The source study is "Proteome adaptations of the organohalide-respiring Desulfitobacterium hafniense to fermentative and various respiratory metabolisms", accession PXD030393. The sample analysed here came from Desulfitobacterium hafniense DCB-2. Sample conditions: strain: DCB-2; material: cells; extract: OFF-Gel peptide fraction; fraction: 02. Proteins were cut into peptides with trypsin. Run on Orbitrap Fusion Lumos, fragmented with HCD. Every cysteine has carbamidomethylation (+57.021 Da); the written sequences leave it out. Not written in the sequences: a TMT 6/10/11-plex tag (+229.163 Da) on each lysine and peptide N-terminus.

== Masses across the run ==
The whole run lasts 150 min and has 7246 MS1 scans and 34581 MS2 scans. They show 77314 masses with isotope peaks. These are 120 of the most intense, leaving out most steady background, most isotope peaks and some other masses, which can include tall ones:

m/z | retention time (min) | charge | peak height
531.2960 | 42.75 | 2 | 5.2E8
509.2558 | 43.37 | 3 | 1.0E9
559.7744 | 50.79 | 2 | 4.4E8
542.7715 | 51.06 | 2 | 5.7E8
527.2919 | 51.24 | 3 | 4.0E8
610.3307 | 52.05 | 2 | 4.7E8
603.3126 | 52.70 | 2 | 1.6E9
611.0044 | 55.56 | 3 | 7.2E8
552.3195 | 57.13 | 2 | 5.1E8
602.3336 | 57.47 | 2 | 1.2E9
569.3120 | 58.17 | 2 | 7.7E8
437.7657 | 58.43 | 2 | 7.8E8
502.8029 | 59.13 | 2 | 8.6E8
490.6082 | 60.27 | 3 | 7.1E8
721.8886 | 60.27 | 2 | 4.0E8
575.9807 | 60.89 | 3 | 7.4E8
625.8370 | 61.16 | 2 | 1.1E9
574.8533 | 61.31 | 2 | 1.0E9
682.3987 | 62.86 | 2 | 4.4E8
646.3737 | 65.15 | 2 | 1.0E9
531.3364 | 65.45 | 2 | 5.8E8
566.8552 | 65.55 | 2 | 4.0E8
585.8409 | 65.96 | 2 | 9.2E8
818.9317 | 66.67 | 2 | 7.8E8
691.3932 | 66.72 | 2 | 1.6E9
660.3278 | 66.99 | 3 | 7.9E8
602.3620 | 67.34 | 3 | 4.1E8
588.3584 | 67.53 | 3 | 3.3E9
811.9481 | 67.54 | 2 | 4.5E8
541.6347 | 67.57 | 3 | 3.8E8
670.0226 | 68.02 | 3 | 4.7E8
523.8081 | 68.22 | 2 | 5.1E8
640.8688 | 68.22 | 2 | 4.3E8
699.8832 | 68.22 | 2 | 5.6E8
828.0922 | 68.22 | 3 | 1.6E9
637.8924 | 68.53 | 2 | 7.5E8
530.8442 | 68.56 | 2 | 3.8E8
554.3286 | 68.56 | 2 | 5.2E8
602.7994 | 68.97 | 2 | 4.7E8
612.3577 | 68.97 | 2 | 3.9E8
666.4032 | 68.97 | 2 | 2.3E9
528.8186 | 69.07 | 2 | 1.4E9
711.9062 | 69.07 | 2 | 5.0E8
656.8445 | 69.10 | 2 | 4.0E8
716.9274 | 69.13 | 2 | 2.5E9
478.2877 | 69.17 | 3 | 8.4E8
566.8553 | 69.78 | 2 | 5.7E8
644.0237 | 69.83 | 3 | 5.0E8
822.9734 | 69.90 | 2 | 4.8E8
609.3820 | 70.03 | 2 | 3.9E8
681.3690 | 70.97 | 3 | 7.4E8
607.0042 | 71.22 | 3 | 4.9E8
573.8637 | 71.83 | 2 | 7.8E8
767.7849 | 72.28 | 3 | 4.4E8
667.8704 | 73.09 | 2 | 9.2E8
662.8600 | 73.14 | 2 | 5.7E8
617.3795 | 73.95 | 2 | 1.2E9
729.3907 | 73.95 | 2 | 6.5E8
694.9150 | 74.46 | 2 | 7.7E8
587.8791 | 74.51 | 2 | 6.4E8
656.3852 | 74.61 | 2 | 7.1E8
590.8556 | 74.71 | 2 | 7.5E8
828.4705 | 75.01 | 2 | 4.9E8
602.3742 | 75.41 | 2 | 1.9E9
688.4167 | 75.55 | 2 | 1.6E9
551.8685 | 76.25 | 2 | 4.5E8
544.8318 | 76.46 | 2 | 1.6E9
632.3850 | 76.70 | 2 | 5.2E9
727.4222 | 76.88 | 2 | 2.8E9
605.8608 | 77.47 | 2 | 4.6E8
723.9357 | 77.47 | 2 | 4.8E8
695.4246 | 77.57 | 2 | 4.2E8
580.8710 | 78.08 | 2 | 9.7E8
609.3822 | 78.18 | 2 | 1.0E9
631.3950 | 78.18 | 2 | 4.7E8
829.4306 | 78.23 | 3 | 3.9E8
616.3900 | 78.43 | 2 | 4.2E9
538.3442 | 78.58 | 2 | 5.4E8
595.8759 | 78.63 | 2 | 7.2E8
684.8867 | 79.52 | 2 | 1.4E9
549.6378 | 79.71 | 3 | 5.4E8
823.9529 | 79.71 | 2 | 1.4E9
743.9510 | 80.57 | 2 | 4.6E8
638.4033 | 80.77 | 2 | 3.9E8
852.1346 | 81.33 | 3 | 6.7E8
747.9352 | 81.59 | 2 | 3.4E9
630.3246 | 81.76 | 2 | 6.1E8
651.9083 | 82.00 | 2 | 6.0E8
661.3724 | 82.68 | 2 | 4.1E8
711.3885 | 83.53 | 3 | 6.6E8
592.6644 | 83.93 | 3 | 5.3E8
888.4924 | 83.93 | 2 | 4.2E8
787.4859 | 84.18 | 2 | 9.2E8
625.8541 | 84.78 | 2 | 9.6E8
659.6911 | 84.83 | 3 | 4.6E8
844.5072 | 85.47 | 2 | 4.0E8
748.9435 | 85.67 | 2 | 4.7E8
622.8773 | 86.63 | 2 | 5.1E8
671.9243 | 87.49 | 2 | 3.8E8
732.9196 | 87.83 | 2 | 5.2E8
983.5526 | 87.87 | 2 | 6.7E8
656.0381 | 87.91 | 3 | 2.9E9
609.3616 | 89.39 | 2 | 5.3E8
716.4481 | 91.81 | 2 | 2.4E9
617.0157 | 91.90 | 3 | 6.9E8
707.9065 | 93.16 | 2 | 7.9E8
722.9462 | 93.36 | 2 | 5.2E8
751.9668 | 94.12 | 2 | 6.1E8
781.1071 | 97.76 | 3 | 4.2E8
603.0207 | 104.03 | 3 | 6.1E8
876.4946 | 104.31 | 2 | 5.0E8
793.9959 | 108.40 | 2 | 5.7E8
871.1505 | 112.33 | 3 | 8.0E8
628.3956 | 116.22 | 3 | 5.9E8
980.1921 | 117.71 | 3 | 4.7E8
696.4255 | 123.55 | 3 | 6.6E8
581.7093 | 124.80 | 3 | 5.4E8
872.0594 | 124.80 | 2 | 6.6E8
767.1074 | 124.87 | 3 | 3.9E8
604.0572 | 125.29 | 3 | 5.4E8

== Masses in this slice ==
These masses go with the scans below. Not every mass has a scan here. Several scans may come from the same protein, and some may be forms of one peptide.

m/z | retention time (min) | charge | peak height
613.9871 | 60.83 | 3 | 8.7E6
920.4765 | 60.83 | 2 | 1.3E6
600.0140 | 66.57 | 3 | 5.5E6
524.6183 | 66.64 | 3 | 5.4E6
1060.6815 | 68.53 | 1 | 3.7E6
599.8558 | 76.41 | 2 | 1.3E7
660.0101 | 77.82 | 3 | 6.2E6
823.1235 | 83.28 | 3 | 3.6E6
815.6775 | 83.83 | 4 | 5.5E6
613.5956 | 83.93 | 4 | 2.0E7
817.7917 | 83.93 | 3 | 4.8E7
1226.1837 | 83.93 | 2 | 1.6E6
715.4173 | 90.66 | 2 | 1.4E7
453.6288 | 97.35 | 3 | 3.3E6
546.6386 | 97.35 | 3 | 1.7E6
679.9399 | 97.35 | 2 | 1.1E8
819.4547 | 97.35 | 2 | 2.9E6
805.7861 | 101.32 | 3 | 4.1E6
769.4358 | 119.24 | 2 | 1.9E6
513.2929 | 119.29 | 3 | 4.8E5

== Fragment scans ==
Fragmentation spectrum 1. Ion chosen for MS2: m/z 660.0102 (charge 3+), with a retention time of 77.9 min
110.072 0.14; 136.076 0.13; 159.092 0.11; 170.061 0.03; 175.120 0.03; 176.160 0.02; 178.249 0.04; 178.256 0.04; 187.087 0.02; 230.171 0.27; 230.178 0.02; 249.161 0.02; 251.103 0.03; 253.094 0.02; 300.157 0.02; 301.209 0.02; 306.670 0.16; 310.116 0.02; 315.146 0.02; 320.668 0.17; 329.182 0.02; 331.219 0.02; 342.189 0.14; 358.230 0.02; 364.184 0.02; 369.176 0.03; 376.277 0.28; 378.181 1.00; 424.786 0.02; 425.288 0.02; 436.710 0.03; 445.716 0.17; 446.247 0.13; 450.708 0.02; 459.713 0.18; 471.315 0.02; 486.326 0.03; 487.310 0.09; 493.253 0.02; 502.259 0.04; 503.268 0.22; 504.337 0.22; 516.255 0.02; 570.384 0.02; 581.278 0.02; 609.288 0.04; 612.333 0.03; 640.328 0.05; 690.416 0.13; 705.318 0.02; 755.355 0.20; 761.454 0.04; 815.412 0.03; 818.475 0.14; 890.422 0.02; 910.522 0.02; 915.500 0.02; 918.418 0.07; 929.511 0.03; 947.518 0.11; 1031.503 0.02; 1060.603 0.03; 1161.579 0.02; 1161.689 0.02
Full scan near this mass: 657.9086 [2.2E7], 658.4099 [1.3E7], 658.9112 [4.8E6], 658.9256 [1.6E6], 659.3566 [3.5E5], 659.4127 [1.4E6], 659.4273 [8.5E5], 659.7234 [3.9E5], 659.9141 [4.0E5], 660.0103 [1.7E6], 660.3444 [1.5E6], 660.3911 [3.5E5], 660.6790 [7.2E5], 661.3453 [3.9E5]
Putative IDs:
1. TDGHDYIEGAWQK - firm
From: UDP-N-acetylmuramoyl-tripeptide--D-alanyl-D-alanine ligase (murF, B8FT60)
Assigned peaks: 110.072: Imm-H | 136.076: Imm-Y | 159.092: Imm-W | 230.171: intact tag | 253.094: int. HD | 300.157: int. IEG | 310.116: int. DGH | 315.146: int. WQ | 320.668: b4^2 | 331.219: b1 | 369.176: b5-18^2 | 376.277: y1 | 378.181: b5^2 | 446.247: b2 | 450.708: b6-18^2 | 459.713: b6^2 | 486.326: y2-18 | 487.310: y2-17 | 503.268: b3 | 504.337: y2 | 516.255: b7^2 | 609.288: b9^2 | 612.333: y8^2 | 640.328: b4 | 690.416: y3 | 755.355: b5 | 761.454: y4 | 818.475: y5 | 890.422: a6 | 918.418: b6 | 929.511: y6-18 | 947.518: y6 | 1031.503: b7 | 1060.603: y7

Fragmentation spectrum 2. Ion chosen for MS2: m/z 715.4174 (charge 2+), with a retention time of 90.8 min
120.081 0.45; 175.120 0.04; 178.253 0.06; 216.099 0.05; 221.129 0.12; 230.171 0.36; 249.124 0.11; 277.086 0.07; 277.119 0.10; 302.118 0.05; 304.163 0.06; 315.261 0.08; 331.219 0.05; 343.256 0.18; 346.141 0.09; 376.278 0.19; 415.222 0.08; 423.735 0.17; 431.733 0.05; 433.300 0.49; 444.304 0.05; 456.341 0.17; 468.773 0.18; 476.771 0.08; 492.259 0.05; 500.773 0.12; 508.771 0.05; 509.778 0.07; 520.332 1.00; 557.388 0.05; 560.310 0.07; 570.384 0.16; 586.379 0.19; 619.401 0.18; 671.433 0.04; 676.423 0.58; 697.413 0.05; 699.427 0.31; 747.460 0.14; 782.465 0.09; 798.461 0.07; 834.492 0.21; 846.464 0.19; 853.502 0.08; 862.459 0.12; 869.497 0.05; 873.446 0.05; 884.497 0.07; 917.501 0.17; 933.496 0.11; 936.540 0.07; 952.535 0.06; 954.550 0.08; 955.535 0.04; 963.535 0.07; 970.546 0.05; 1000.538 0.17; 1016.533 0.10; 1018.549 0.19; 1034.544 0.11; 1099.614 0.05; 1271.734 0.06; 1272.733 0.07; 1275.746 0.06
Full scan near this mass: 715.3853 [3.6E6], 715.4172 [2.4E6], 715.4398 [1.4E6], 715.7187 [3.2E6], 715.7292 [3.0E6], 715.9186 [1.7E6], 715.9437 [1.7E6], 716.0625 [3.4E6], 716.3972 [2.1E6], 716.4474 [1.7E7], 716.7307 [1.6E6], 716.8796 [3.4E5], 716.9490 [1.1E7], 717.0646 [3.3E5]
Putative IDs:
1. TLIAQALGEER - fair
From: L-aspartate oxidase (Dhaf_0157, B8FZE2), if the peptide is right
Assigned peaks: 175.120: y1 | 230.171: intact tag | 304.163: y2 | 331.219: b1 | 444.304: b2 | 557.388: b3 | 873.446: y8 | 1099.614: y10

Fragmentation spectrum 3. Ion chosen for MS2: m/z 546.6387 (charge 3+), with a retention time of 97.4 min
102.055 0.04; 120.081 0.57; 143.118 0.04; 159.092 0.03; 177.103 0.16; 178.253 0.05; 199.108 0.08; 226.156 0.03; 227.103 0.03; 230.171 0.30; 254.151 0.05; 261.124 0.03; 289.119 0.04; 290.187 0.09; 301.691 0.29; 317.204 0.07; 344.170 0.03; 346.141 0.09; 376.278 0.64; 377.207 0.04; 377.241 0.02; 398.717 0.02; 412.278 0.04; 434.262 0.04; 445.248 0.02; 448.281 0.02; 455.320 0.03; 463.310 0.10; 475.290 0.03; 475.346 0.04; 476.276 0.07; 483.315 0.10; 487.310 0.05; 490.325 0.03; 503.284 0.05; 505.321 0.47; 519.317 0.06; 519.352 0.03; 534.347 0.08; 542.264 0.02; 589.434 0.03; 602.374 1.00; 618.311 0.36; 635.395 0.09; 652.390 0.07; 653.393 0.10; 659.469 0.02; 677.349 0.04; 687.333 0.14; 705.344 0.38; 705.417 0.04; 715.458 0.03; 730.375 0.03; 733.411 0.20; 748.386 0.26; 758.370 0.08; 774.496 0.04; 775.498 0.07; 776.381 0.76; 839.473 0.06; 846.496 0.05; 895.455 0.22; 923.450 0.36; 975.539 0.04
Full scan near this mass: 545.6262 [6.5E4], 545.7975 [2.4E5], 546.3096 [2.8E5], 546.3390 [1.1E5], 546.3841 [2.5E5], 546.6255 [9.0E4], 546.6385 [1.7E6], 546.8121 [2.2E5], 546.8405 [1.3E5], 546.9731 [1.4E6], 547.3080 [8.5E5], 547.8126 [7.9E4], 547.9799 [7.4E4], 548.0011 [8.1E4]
Putative IDs:
1. SWDSAFIPEK - firm
From: L-aspartate oxidase (Dhaf_0157, B8FZE2)
Assigned peaks: 102.055: Imm-E | 120.081: Imm-F | 159.092: Imm-W | 199.108: int. PE-28 | 227.103: int. PE | 230.171: intact tag | 301.691: y3^2 | 317.204: b1 | 376.278: y1 | 475.290: a2 | 487.310: y2-18 | 503.284: b2 | 505.321: y2 | 602.374: y3 | 618.311: b3 | 677.349: a4 | 687.333: b4-18 | 705.344: b4 | 715.458: y4 | 748.386: a5 | 758.370: b5-18 | 776.381: b5 | 895.455: a6 | 923.450: b6

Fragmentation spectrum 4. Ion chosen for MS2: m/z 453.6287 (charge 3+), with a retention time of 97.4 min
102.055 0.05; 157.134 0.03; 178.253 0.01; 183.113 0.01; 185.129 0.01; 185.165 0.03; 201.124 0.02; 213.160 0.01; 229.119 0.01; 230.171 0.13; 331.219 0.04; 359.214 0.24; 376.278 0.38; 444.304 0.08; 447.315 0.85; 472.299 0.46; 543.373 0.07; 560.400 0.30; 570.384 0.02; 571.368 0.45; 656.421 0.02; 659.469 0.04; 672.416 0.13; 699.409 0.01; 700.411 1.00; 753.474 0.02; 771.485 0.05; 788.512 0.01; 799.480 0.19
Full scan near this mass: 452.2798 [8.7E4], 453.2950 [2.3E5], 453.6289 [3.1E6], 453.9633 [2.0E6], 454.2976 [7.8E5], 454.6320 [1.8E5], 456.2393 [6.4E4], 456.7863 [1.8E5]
Putative IDs:
1. ELVEVLAK - firm
From: RNA-binding protein KhpA (khpA, B8FRL5)
Assigned peaks: 102.055: Imm-E | 157.134: int. LA-28 | 185.129: int. LA | 185.165: int. LV-28 | 201.124: int. VE-28 | 213.160: int. LV | 229.119: int. VE | 230.171: intact tag | 331.219: a1 | 359.214: b1 | 376.278: y1 | 444.304: a2 | 447.315: y2 | 472.299: b2 | 543.373: a3 | 560.400: y3 | 571.368: b3 | 659.469: y4 | 672.416: a4 | 700.411: b4 | 771.485: y5-17 | 788.512: y5 | 799.480: b5

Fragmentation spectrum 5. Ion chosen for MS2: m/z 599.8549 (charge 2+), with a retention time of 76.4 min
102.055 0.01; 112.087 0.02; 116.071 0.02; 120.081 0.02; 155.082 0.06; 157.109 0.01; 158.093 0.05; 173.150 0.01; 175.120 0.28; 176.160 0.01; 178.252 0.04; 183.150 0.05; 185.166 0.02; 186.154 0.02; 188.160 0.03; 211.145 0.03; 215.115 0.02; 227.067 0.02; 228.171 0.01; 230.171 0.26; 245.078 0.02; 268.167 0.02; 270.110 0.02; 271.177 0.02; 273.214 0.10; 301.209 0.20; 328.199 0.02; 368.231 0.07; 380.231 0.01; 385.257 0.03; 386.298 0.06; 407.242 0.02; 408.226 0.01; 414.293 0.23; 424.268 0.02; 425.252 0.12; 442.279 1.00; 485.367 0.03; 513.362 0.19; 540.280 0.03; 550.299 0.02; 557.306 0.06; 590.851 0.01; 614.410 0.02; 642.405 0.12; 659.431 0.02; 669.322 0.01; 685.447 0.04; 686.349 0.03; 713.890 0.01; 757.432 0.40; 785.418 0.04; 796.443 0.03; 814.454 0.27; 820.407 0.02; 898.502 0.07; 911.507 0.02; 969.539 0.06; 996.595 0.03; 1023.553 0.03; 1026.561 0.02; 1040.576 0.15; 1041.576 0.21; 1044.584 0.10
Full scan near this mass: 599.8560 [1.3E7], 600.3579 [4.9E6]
Putative IDs:
1. ALVEDGPLR - firm
From: L-aspartate oxidase (Dhaf_0157, B8FZE2)
Assigned peaks: 102.055: Imm-E | 112.087: Imm-R-17 | 155.082: int. GP | 157.109: y1-18 | 158.093: y1-17 | 175.120: y1 | 183.150: int. PL-28 | 211.145: int. PL | 227.067: int. ED-18 | 230.171: intact tag | 245.078: int. ED | 268.167: int. GPL | 270.110: int. DGP | 271.177: y2-17 | 273.214: a1 | 301.209: b1 | 368.231: y3-17 | 385.257: y3 | 386.298: a2 | 414.293: b2 | 424.268: y4-18 | 425.252: y4-17 | 442.279: y4 | 485.367: a3 | 513.362: b3 | 540.280: y5-17 | 557.306: y5 | 590.851: prec-18^2 | 614.410: a4 | 642.405: b4 | 669.322: y6-17 | 686.349: y6 | 757.432: b5 | 785.418: y7 | 796.443: b6-18 | 814.454: b6 | 898.502: y8 | 911.507: b7

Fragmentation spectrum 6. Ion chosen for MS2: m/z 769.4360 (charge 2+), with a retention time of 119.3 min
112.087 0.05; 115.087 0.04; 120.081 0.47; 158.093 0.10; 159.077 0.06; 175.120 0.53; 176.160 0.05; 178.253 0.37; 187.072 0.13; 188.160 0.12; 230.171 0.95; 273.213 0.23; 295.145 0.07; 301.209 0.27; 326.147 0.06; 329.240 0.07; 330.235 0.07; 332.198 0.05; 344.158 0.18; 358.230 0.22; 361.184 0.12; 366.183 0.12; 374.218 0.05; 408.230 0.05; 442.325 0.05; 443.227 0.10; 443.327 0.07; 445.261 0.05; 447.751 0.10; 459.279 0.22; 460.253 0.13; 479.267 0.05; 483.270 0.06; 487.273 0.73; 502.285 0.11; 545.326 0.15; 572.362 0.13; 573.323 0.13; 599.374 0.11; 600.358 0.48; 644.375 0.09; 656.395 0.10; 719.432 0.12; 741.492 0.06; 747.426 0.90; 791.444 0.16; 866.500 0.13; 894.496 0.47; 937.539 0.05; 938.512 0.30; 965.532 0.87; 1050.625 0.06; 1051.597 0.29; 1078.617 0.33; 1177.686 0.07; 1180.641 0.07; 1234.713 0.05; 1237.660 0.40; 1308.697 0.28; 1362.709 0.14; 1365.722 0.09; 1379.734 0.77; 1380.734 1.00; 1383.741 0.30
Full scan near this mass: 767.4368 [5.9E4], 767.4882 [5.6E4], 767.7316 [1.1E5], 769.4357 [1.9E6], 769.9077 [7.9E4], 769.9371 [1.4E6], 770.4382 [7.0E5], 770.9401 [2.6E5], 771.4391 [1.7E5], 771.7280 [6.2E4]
Putative IDs:
1. AGEIFFALVGER - firm
From: UDP-N-acetylmuramoyl-tripeptide--D-alanyl-D-alanine ligase (murF, B8FT60)
Assigned peaks: 112.087: Imm-R-17 | 120.081: Imm-F | 158.093: y1-17 | 159.077: int. GE-28 | 175.120: y1 | 187.072: int. GE | 230.171: intact tag | 273.213: a1 | 295.145: int. FF | 301.209: b1 | 330.235: a2 | 332.198: int. FAL | 344.158: y3-17 | 358.230: b2 | 361.184: y3 | 366.183: int. FFA | 408.230: int. IFF | 443.227: y4-17 | 459.279: a3 | 460.253: y4 | 479.267: int. IFFA | 487.273: b3 | 572.362: a4 | 600.358: b4 | 644.375: y6 | 719.432: a5 | 747.426: b5 | 791.444: y7 | 866.500: a6 | 894.496: b6 | 937.539: a7 | 938.512: y8 | 965.532: b7 | 1050.625: a8 | 1051.597: y9 | 1078.617: b8 | 1177.686: b9 | 1180.641: y10 | 1234.713: b10 | 1237.660: y11

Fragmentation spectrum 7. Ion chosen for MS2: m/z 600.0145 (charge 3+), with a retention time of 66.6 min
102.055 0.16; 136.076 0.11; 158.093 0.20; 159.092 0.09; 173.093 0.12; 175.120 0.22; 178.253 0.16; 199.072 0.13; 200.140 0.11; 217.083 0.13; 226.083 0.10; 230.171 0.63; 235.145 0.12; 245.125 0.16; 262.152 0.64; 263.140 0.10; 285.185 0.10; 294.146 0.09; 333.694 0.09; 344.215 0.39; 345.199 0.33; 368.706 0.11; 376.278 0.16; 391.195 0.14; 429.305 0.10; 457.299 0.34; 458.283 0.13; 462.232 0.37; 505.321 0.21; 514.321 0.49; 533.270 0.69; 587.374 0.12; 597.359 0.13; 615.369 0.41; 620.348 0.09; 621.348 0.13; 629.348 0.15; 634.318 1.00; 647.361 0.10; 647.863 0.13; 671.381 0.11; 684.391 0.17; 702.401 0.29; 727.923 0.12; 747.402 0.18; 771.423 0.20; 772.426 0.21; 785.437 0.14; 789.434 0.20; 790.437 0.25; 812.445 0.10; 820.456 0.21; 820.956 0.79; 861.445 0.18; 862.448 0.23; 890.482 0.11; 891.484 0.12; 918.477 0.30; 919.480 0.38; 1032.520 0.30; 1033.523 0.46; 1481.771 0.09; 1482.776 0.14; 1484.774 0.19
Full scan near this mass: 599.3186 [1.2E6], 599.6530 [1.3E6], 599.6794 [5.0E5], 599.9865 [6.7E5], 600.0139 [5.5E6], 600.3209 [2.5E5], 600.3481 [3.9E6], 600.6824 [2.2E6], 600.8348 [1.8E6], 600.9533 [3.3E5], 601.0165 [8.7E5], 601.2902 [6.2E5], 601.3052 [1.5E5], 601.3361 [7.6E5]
Putative IDs:
1. DIYAEKDEK - good
From: L-aspartate oxidase (Dhaf_0157, B8FZE2)
Assigned peaks: 102.055: Imm-E | 136.076: Imm-Y | 230.171: intact tag | 345.199: b1 | 376.278: y1 | 458.283: b2 | 505.321: y2 | 620.348: y3 | 621.348: b3 | 647.361: b7^2 | 647.863: b7^2 M+1

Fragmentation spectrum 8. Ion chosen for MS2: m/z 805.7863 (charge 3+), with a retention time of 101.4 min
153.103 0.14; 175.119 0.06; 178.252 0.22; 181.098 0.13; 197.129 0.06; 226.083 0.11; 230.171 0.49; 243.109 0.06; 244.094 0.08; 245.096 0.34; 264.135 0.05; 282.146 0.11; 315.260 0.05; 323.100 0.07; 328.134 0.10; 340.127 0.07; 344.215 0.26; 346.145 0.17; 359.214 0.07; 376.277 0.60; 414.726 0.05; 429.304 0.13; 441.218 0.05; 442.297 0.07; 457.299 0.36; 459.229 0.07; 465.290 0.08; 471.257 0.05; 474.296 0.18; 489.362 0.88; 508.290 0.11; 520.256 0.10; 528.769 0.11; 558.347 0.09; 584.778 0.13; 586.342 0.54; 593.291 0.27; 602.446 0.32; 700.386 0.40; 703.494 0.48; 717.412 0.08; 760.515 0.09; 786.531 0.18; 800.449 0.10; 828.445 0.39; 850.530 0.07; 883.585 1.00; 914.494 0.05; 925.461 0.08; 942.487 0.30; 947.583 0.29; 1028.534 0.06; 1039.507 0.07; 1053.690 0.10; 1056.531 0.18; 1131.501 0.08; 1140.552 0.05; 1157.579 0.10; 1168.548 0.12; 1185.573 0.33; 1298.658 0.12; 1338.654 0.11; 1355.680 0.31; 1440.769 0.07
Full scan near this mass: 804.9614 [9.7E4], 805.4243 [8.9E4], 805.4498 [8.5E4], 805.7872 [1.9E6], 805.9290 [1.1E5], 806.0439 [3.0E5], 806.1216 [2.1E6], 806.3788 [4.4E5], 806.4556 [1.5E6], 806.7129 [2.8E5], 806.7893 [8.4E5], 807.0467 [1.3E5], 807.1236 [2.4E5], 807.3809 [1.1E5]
Putative IDs:
1. NLENQNNELGLPM(ox)TILK - firm
From: UDP-N-acetylmuramoyl-tripeptide--D-alanyl-D-alanine ligase (murF, B8FT60)
Assigned peaks: 226.083: int. EN-18 | 230.171: intact tag | 243.109: int. NQ | 244.094: int. EN | 245.096: int. PM(ox) | 328.134: int. PM(ox)T-18 | 344.215: b1 | 346.145: int. PM(ox)T | 376.277: y1 | 429.304: a2 | 442.297: y6-64^2 | 457.299: b2 | 459.229: int. LPM(ox)T | 465.290: y6-18^2 | 474.296: y6^2 | 489.362: y2 | 558.347: a3 | 586.342: b3 | 602.446: y3 | 700.386: b4 | 703.494: y4 | 786.531: y5-64 | 800.449: a5 | 828.445: b5 | 850.530: y5 | 883.585: y6-64 | 914.494: a6 | 925.461: b6-17 | 942.487: b6 | 947.583: y6 | 1028.534: a7 | 1039.507: b7-17 | 1053.690: y8-64 | 1056.531: b7 | 1157.579: a8 | 1168.548: b8-17 | 1185.573: b8 | 1298.658: b9 | 1338.654: b10-17 | 1355.680: b10

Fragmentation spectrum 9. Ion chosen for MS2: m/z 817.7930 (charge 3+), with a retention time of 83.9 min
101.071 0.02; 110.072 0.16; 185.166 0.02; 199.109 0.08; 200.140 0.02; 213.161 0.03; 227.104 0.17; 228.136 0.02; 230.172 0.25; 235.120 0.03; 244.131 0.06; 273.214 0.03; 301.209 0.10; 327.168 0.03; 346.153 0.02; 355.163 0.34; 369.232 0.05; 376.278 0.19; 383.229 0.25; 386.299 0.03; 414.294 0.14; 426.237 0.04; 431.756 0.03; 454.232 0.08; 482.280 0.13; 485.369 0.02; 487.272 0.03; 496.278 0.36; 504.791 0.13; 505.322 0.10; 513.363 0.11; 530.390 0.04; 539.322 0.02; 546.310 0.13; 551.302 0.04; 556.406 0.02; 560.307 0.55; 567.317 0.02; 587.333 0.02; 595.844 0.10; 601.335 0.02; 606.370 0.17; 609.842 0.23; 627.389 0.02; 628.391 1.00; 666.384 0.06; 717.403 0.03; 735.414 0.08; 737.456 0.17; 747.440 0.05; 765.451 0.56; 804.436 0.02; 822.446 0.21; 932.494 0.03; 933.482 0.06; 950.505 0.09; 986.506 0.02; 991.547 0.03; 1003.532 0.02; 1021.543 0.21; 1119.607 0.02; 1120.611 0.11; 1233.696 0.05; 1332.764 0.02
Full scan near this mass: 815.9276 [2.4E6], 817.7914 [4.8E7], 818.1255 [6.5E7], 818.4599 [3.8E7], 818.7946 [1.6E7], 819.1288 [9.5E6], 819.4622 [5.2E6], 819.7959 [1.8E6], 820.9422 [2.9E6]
Putative IDs:
1. ALVDHPEQVLVAQSETEK - firm
From: RNA-binding protein KhpA (khpA, B8FRL5)
Assigned peaks: 101.071: Imm-Q | 110.072: Imm-H | 185.166: int. LV-28 | 199.109: int. PE-28 | 200.140: int. QV-28 | 213.161: int. LV | 227.104: int. PE | 228.136: int. QV | 230.172: intact tag | 235.120: int. HP | 273.214: a1 | 301.209: b1 | 355.163: int. PEQ | 376.278: y1 | 383.229: b5^2 | 386.299: a2 | 414.294: b2 | 431.756: b6^2 | 454.232: int. PEQV | 485.369: a3 | 487.272: b7-18^2 | 496.278: b7^2 | 505.322: y2 | 513.363: b3 | 551.302: b8-18^2 | 560.307: b8^2 | 567.317: int. PEQVL | 606.370: y3 | 609.842: b9^2 | 628.391: b4 | 666.384: b10^2 | 717.403: y4-18 | 735.414: y4 | 737.456: a5 | 747.440: b5-18 | 765.451: b5 | 804.436: y5-18 | 822.446: y5 | 932.494: y6-18 | 933.482: y6-17 | 950.505: y6 | 991.547: b7 | 1003.532: y7-18 | 1021.543: y7 | 1119.607: b8 | 1120.611: y8 | 1233.696: y9 | 1332.764: y10

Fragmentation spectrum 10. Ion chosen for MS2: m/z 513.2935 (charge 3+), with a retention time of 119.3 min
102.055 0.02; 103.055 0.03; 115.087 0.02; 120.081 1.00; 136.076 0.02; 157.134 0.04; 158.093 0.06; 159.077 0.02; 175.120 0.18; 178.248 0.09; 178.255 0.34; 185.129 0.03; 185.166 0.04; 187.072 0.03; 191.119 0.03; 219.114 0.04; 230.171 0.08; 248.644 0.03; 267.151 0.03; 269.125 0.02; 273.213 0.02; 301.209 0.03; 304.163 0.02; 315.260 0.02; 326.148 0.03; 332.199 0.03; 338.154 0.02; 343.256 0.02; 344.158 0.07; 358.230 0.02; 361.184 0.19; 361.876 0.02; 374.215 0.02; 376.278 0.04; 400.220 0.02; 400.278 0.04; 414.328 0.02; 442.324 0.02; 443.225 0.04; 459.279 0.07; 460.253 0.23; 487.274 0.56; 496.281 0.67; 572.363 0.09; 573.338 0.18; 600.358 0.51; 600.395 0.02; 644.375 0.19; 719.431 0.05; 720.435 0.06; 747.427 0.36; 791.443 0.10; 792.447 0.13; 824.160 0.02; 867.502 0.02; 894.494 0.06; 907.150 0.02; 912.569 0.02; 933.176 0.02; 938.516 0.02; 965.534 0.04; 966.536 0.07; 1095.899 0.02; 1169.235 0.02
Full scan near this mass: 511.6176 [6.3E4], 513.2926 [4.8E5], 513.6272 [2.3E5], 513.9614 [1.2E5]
The same neutral mass as scan 6, at another charge and at about the same time. Shared peaks include scan 6's b6, b7, y1, y3, y4, y6, y7 and y8.
Putative IDs:
1. AGEIFFALVGER - firm
From: UDP-N-acetylmuramoyl-tripeptide--D-alanyl-D-alanine ligase (murF, B8FT60)
Assigned peaks: 102.055: Imm-E | 120.081: Imm-F | 157.134: int. AL-28 | 158.093: y1-17 | 159.077: int. GE-28 | 175.120: y1 | 185.129: int. AL | 187.072: int. GE | 191.119: int. FA-28 | 219.114: int. FA | 230.171: intact tag | 273.213: a1 | 301.209: b1 | 304.163: y2 | 332.199: int. FAL | 344.158: y3-17 | 358.230: b2 | 361.184: y3 | 443.225: y4-17 | 459.279: a3 | 460.253: y4 | 487.274: b3 | 572.363: a4 | 573.338: y5 | 600.358: b4 | 644.375: y6 | 719.431: a5 | 747.427: b5 | 791.443: y7 | 894.494: b6 | 938.516: y8 | 965.534: b7

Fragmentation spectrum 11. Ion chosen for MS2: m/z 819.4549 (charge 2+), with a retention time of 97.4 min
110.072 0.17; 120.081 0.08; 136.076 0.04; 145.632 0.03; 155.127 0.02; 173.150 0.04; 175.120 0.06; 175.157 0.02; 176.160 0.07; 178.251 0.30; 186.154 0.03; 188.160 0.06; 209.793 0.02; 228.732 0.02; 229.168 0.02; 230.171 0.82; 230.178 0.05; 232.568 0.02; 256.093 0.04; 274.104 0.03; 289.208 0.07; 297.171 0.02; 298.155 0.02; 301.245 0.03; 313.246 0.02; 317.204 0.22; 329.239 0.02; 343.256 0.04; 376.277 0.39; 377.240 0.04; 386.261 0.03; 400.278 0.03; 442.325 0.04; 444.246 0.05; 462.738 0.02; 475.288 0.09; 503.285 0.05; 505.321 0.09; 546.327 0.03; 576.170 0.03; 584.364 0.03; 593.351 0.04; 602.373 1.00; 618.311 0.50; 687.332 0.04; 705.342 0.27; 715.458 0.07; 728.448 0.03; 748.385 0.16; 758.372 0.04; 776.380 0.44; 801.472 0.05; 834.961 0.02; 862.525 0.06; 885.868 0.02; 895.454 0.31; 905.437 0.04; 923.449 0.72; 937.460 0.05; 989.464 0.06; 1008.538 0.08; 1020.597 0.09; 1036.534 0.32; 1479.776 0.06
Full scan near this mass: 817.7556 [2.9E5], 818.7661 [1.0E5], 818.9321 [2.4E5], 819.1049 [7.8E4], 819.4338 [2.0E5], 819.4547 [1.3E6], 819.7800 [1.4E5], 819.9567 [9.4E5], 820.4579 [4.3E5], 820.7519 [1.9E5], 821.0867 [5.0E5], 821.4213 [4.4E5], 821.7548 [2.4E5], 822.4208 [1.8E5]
The same neutral mass as scan 3, in a different charge state and at about the same time. Recurring here: scan 3's b3, b4, b5, b6, y1, y2, y3 and y4.
Putative IDs:
1. SWDSAFIPEK - firm
From: L-aspartate oxidase (Dhaf_0157, B8FZE2)
Assigned peaks: 120.081: Imm-F | 230.171: intact tag | 256.093: int. DSA-18 | 274.104: int. DSA | 289.208: a1 | 317.204: b1 | 376.277: y1 | 475.288: a2 | 503.285: b2 | 505.321: y2 | 584.364: y3-18 | 602.373: y3 | 618.311: b3 | 687.332: b4-18 | 705.342: b4 | 715.458: y4 | 748.385: a5 | 758.372: b5-18 | 776.380: b5 | 862.525: y5 | 895.454: a6 | 905.437: b6-18 | 923.449: b6 | 1008.538: a7 | 1020.597: y7 | 1036.534: b7

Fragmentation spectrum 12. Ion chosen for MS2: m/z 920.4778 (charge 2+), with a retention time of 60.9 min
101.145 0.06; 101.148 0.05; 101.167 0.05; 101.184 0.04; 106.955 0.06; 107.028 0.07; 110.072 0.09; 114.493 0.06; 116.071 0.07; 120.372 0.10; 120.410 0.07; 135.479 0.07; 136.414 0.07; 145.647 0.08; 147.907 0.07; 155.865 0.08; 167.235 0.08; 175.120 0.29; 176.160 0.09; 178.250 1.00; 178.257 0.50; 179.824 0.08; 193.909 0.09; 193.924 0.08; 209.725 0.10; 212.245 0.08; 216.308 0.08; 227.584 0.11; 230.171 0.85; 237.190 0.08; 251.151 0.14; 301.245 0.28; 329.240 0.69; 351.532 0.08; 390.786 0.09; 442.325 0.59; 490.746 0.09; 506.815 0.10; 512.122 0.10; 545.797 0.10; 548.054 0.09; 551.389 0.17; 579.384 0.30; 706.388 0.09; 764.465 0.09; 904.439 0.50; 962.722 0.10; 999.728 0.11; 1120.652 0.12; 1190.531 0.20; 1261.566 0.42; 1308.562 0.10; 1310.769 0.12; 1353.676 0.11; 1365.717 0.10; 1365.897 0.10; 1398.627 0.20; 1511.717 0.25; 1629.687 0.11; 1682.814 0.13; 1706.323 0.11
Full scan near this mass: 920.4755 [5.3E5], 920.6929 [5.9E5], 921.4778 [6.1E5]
Putative IDs:
1. VLHANGDATGEEIER - firm
From: L-aspartate oxidase (Dhaf_0157, B8FZE2)
Assigned peaks: 110.072: Imm-H | 175.120: y1 | 230.171: intact tag | 251.151: int. LH | 301.245: a1 | 329.240: b1 | 442.325: b2 | 545.797: b9-18^2 | 551.389: a3 | 579.384: b3 | 764.465: b5 | 904.439: y8 | 1190.531: y11 | 1261.566: y12 | 1398.627: y13 | 1511.717: y14

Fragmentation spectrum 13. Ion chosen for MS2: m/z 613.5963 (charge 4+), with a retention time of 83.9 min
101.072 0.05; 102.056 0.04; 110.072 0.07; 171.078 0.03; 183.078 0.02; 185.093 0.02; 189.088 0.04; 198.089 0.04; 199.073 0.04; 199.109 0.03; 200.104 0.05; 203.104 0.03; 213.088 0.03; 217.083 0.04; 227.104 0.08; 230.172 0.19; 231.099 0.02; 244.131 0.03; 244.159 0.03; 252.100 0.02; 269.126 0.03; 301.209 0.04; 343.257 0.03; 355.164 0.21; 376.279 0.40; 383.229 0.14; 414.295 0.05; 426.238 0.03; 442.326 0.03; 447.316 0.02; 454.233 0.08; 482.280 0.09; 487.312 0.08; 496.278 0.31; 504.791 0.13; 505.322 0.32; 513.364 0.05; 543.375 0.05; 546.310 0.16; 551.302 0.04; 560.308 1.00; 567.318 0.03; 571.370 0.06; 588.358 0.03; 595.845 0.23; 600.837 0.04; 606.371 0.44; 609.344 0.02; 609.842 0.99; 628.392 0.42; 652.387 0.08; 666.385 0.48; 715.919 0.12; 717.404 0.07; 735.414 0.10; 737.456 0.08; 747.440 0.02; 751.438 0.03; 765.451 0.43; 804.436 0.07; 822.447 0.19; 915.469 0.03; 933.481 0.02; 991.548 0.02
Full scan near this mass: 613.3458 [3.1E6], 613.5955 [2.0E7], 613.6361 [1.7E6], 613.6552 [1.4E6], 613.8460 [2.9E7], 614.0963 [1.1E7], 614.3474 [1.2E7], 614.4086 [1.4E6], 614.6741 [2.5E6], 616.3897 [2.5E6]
Same neutral mass as scan 9, in a different charge state and at about the same time. Recurring here: scan 9's b8^2, b9^2, b10^2, y1, y2, y3, y4 and y5.
Putative IDs:
1. ALVDHPEQVLVAQSETEK - firm
From: RNA-binding protein KhpA (khpA, B8FRL5)
Assigned peaks: 101.072: Imm-Q | 102.056: Imm-E | 110.072: Imm-H | 189.088: int. SE-28 | 199.073: int. SE-18 | 199.109: int. PE-28 | 200.104: int. AQ | 203.104: int. ET-28 | 213.088: int. ET-18 | 217.083: int. SE | 227.104: int. PE | 230.172: intact tag | 231.099: int. ET | 244.159: y2-18^2 | 301.209: b1 | 355.164: int. PEQ | 376.279: y1 | 383.229: b5^2 | 414.295: b2 | 454.233: int. PEQV | 487.312: y2-18 | 496.278: b7^2 | 505.322: y2 | 513.364: b3 | 551.302: b8-18^2 | 560.308: b8^2 | 567.318: int. PEQVL | 588.358: y3-18 | 600.837: b9-18^2 | 606.371: y3 | 609.344: prec-17^4 | 609.842: b9^2 | 628.392: b4 | 666.385: b10^2 | 715.919: b11^2 | 717.404: y4-18 | 735.414: y4 | 737.456: a5 | 747.440: b5-18 | 751.438: b12^2 | 765.451: b5 | 804.436: y5-18 | 822.447: y5 | 933.481: y6-17 | 991.548: b7

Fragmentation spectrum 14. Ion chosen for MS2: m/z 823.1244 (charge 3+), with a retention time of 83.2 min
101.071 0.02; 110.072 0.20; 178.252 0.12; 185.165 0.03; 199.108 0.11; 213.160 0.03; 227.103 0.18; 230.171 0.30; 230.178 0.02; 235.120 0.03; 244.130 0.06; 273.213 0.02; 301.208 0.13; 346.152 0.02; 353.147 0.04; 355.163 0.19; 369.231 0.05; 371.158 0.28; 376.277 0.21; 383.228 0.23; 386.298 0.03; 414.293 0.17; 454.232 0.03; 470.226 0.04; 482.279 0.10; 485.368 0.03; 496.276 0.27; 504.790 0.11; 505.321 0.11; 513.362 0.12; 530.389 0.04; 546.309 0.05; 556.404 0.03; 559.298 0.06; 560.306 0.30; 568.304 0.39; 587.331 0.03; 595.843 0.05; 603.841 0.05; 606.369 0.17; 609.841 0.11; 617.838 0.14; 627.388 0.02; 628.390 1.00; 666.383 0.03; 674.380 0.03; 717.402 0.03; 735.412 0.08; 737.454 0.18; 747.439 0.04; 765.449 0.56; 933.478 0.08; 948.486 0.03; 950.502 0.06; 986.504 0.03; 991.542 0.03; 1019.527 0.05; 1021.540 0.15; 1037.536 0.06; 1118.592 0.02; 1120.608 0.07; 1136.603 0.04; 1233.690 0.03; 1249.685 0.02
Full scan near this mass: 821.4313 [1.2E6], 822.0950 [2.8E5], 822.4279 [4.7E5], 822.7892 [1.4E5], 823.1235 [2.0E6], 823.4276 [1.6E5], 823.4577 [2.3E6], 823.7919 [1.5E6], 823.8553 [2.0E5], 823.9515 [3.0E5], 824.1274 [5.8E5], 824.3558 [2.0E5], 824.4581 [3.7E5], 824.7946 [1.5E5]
Putative IDs: unassigned

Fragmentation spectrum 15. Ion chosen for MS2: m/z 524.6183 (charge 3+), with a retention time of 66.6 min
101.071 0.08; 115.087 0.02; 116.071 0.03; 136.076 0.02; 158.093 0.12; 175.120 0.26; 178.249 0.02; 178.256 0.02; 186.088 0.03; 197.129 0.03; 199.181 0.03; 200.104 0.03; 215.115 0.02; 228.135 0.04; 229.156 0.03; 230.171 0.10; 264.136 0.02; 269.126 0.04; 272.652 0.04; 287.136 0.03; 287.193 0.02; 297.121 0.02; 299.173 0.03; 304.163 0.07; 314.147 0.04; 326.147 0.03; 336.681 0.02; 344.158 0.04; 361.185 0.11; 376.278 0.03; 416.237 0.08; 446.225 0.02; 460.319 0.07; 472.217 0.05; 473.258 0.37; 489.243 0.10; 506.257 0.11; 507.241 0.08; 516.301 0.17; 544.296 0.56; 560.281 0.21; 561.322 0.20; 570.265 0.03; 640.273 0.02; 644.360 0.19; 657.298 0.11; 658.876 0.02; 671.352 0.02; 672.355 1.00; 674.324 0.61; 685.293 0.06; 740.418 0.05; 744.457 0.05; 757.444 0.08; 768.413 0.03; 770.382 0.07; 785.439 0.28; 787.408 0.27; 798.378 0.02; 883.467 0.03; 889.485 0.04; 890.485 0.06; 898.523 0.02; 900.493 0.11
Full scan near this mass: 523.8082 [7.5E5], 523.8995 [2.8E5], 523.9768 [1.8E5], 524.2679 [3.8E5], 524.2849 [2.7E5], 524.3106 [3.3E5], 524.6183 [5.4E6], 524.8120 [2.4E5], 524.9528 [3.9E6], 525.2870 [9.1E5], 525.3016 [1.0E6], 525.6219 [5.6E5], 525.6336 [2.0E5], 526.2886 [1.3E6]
Putative IDs:
1. GEGAQLLNAQGER - firm
From: L-aspartate oxidase (Dhaf_0157, B8FZE2)
Assigned peaks: 101.071: Imm-Q | 158.093: y1-17 | 175.120: y1 | 186.088: int. NA | 200.104: int. AQ | 228.135: int. LN | 230.171: intact tag | 287.136: y2-17 | 287.193: b1 | 299.173: int. LNA | 304.163: y2 | 314.147: int. NAQ | 344.158: y3-17 | 361.185: y3 | 416.237: b2 | 472.217: y4-17 | 473.258: b3 | 489.243: y4 | 516.301: a4 | 544.296: b4 | 560.281: y5 | 644.360: a5 | 657.298: y6-17 | 672.355: b5 | 674.324: y6 | 757.444: a6 | 768.413: b6-17 | 770.382: y7-17 | 785.439: b6 | 787.408: y7 | 883.467: y8-17 | 898.523: b7 | 900.493: y8

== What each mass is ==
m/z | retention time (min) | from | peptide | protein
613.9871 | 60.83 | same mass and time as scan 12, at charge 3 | VLHANGDATGEEIER | L-aspartate oxidase (B8FZE2)
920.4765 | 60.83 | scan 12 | VLHANGDATGEEIER | L-aspartate oxidase (B8FZE2)
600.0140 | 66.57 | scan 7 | DIYAEKDEK | L-aspartate oxidase (B8FZE2)
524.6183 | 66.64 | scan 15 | GEGAQLLNAQGER | L-aspartate oxidase (B8FZE2)
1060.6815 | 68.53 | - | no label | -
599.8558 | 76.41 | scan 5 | ALVEDGPLR | L-aspartate oxidase (B8FZE2)
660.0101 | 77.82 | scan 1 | TDGHDYIEGAWQK | murF
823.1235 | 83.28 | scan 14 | no label | -
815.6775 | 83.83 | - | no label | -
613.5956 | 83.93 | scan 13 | ALVDHPEQVLVAQSETEK | khpA
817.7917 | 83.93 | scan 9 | ALVDHPEQVLVAQSETEK | khpA
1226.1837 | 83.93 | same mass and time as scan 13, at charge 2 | ALVDHPEQVLVAQSETEK | khpA
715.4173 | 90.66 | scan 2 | TLIAQALGEER (uncertain) | L-aspartate oxidase (B8FZE2), if the peptide is right
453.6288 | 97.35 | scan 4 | ELVEVLAK | khpA
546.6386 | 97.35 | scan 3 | SWDSAFIPEK | L-aspartate oxidase (B8FZE2)
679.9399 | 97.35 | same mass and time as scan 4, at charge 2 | ELVEVLAK | khpA
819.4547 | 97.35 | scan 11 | SWDSAFIPEK | L-aspartate oxidase (B8FZE2)
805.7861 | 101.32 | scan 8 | NLENQNNELGLPM(ox)TILK | murF
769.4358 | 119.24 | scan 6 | AGEIFFALVGER | murF
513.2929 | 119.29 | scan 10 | AGEIFFALVGER | murF

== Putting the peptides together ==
- Scans 1, 6, 8 and 10: 3 peptides of UDP-N-acetylmuramoyl-tripeptide--D-alanyl-D-alanine ligase (murF, B8FT60). These scans cover residues 35-59 and 139-155 of its 482 residues.
- Scans 3, 5, 7, 11, 12 and 15: 5 peptides of L-aspartate oxidase (Dhaf_0157, B8FZE2). These scans cover residues 94-102, 133-147, 263-275, 417-425 and 467-476 of its 541 residues. Scan 2 may belong here too.
- Scans 4, 9 and 13: 2 peptides of RNA-binding protein KhpA (khpA, B8FRL5). These scans cover residues 3-28 of its 76 residues.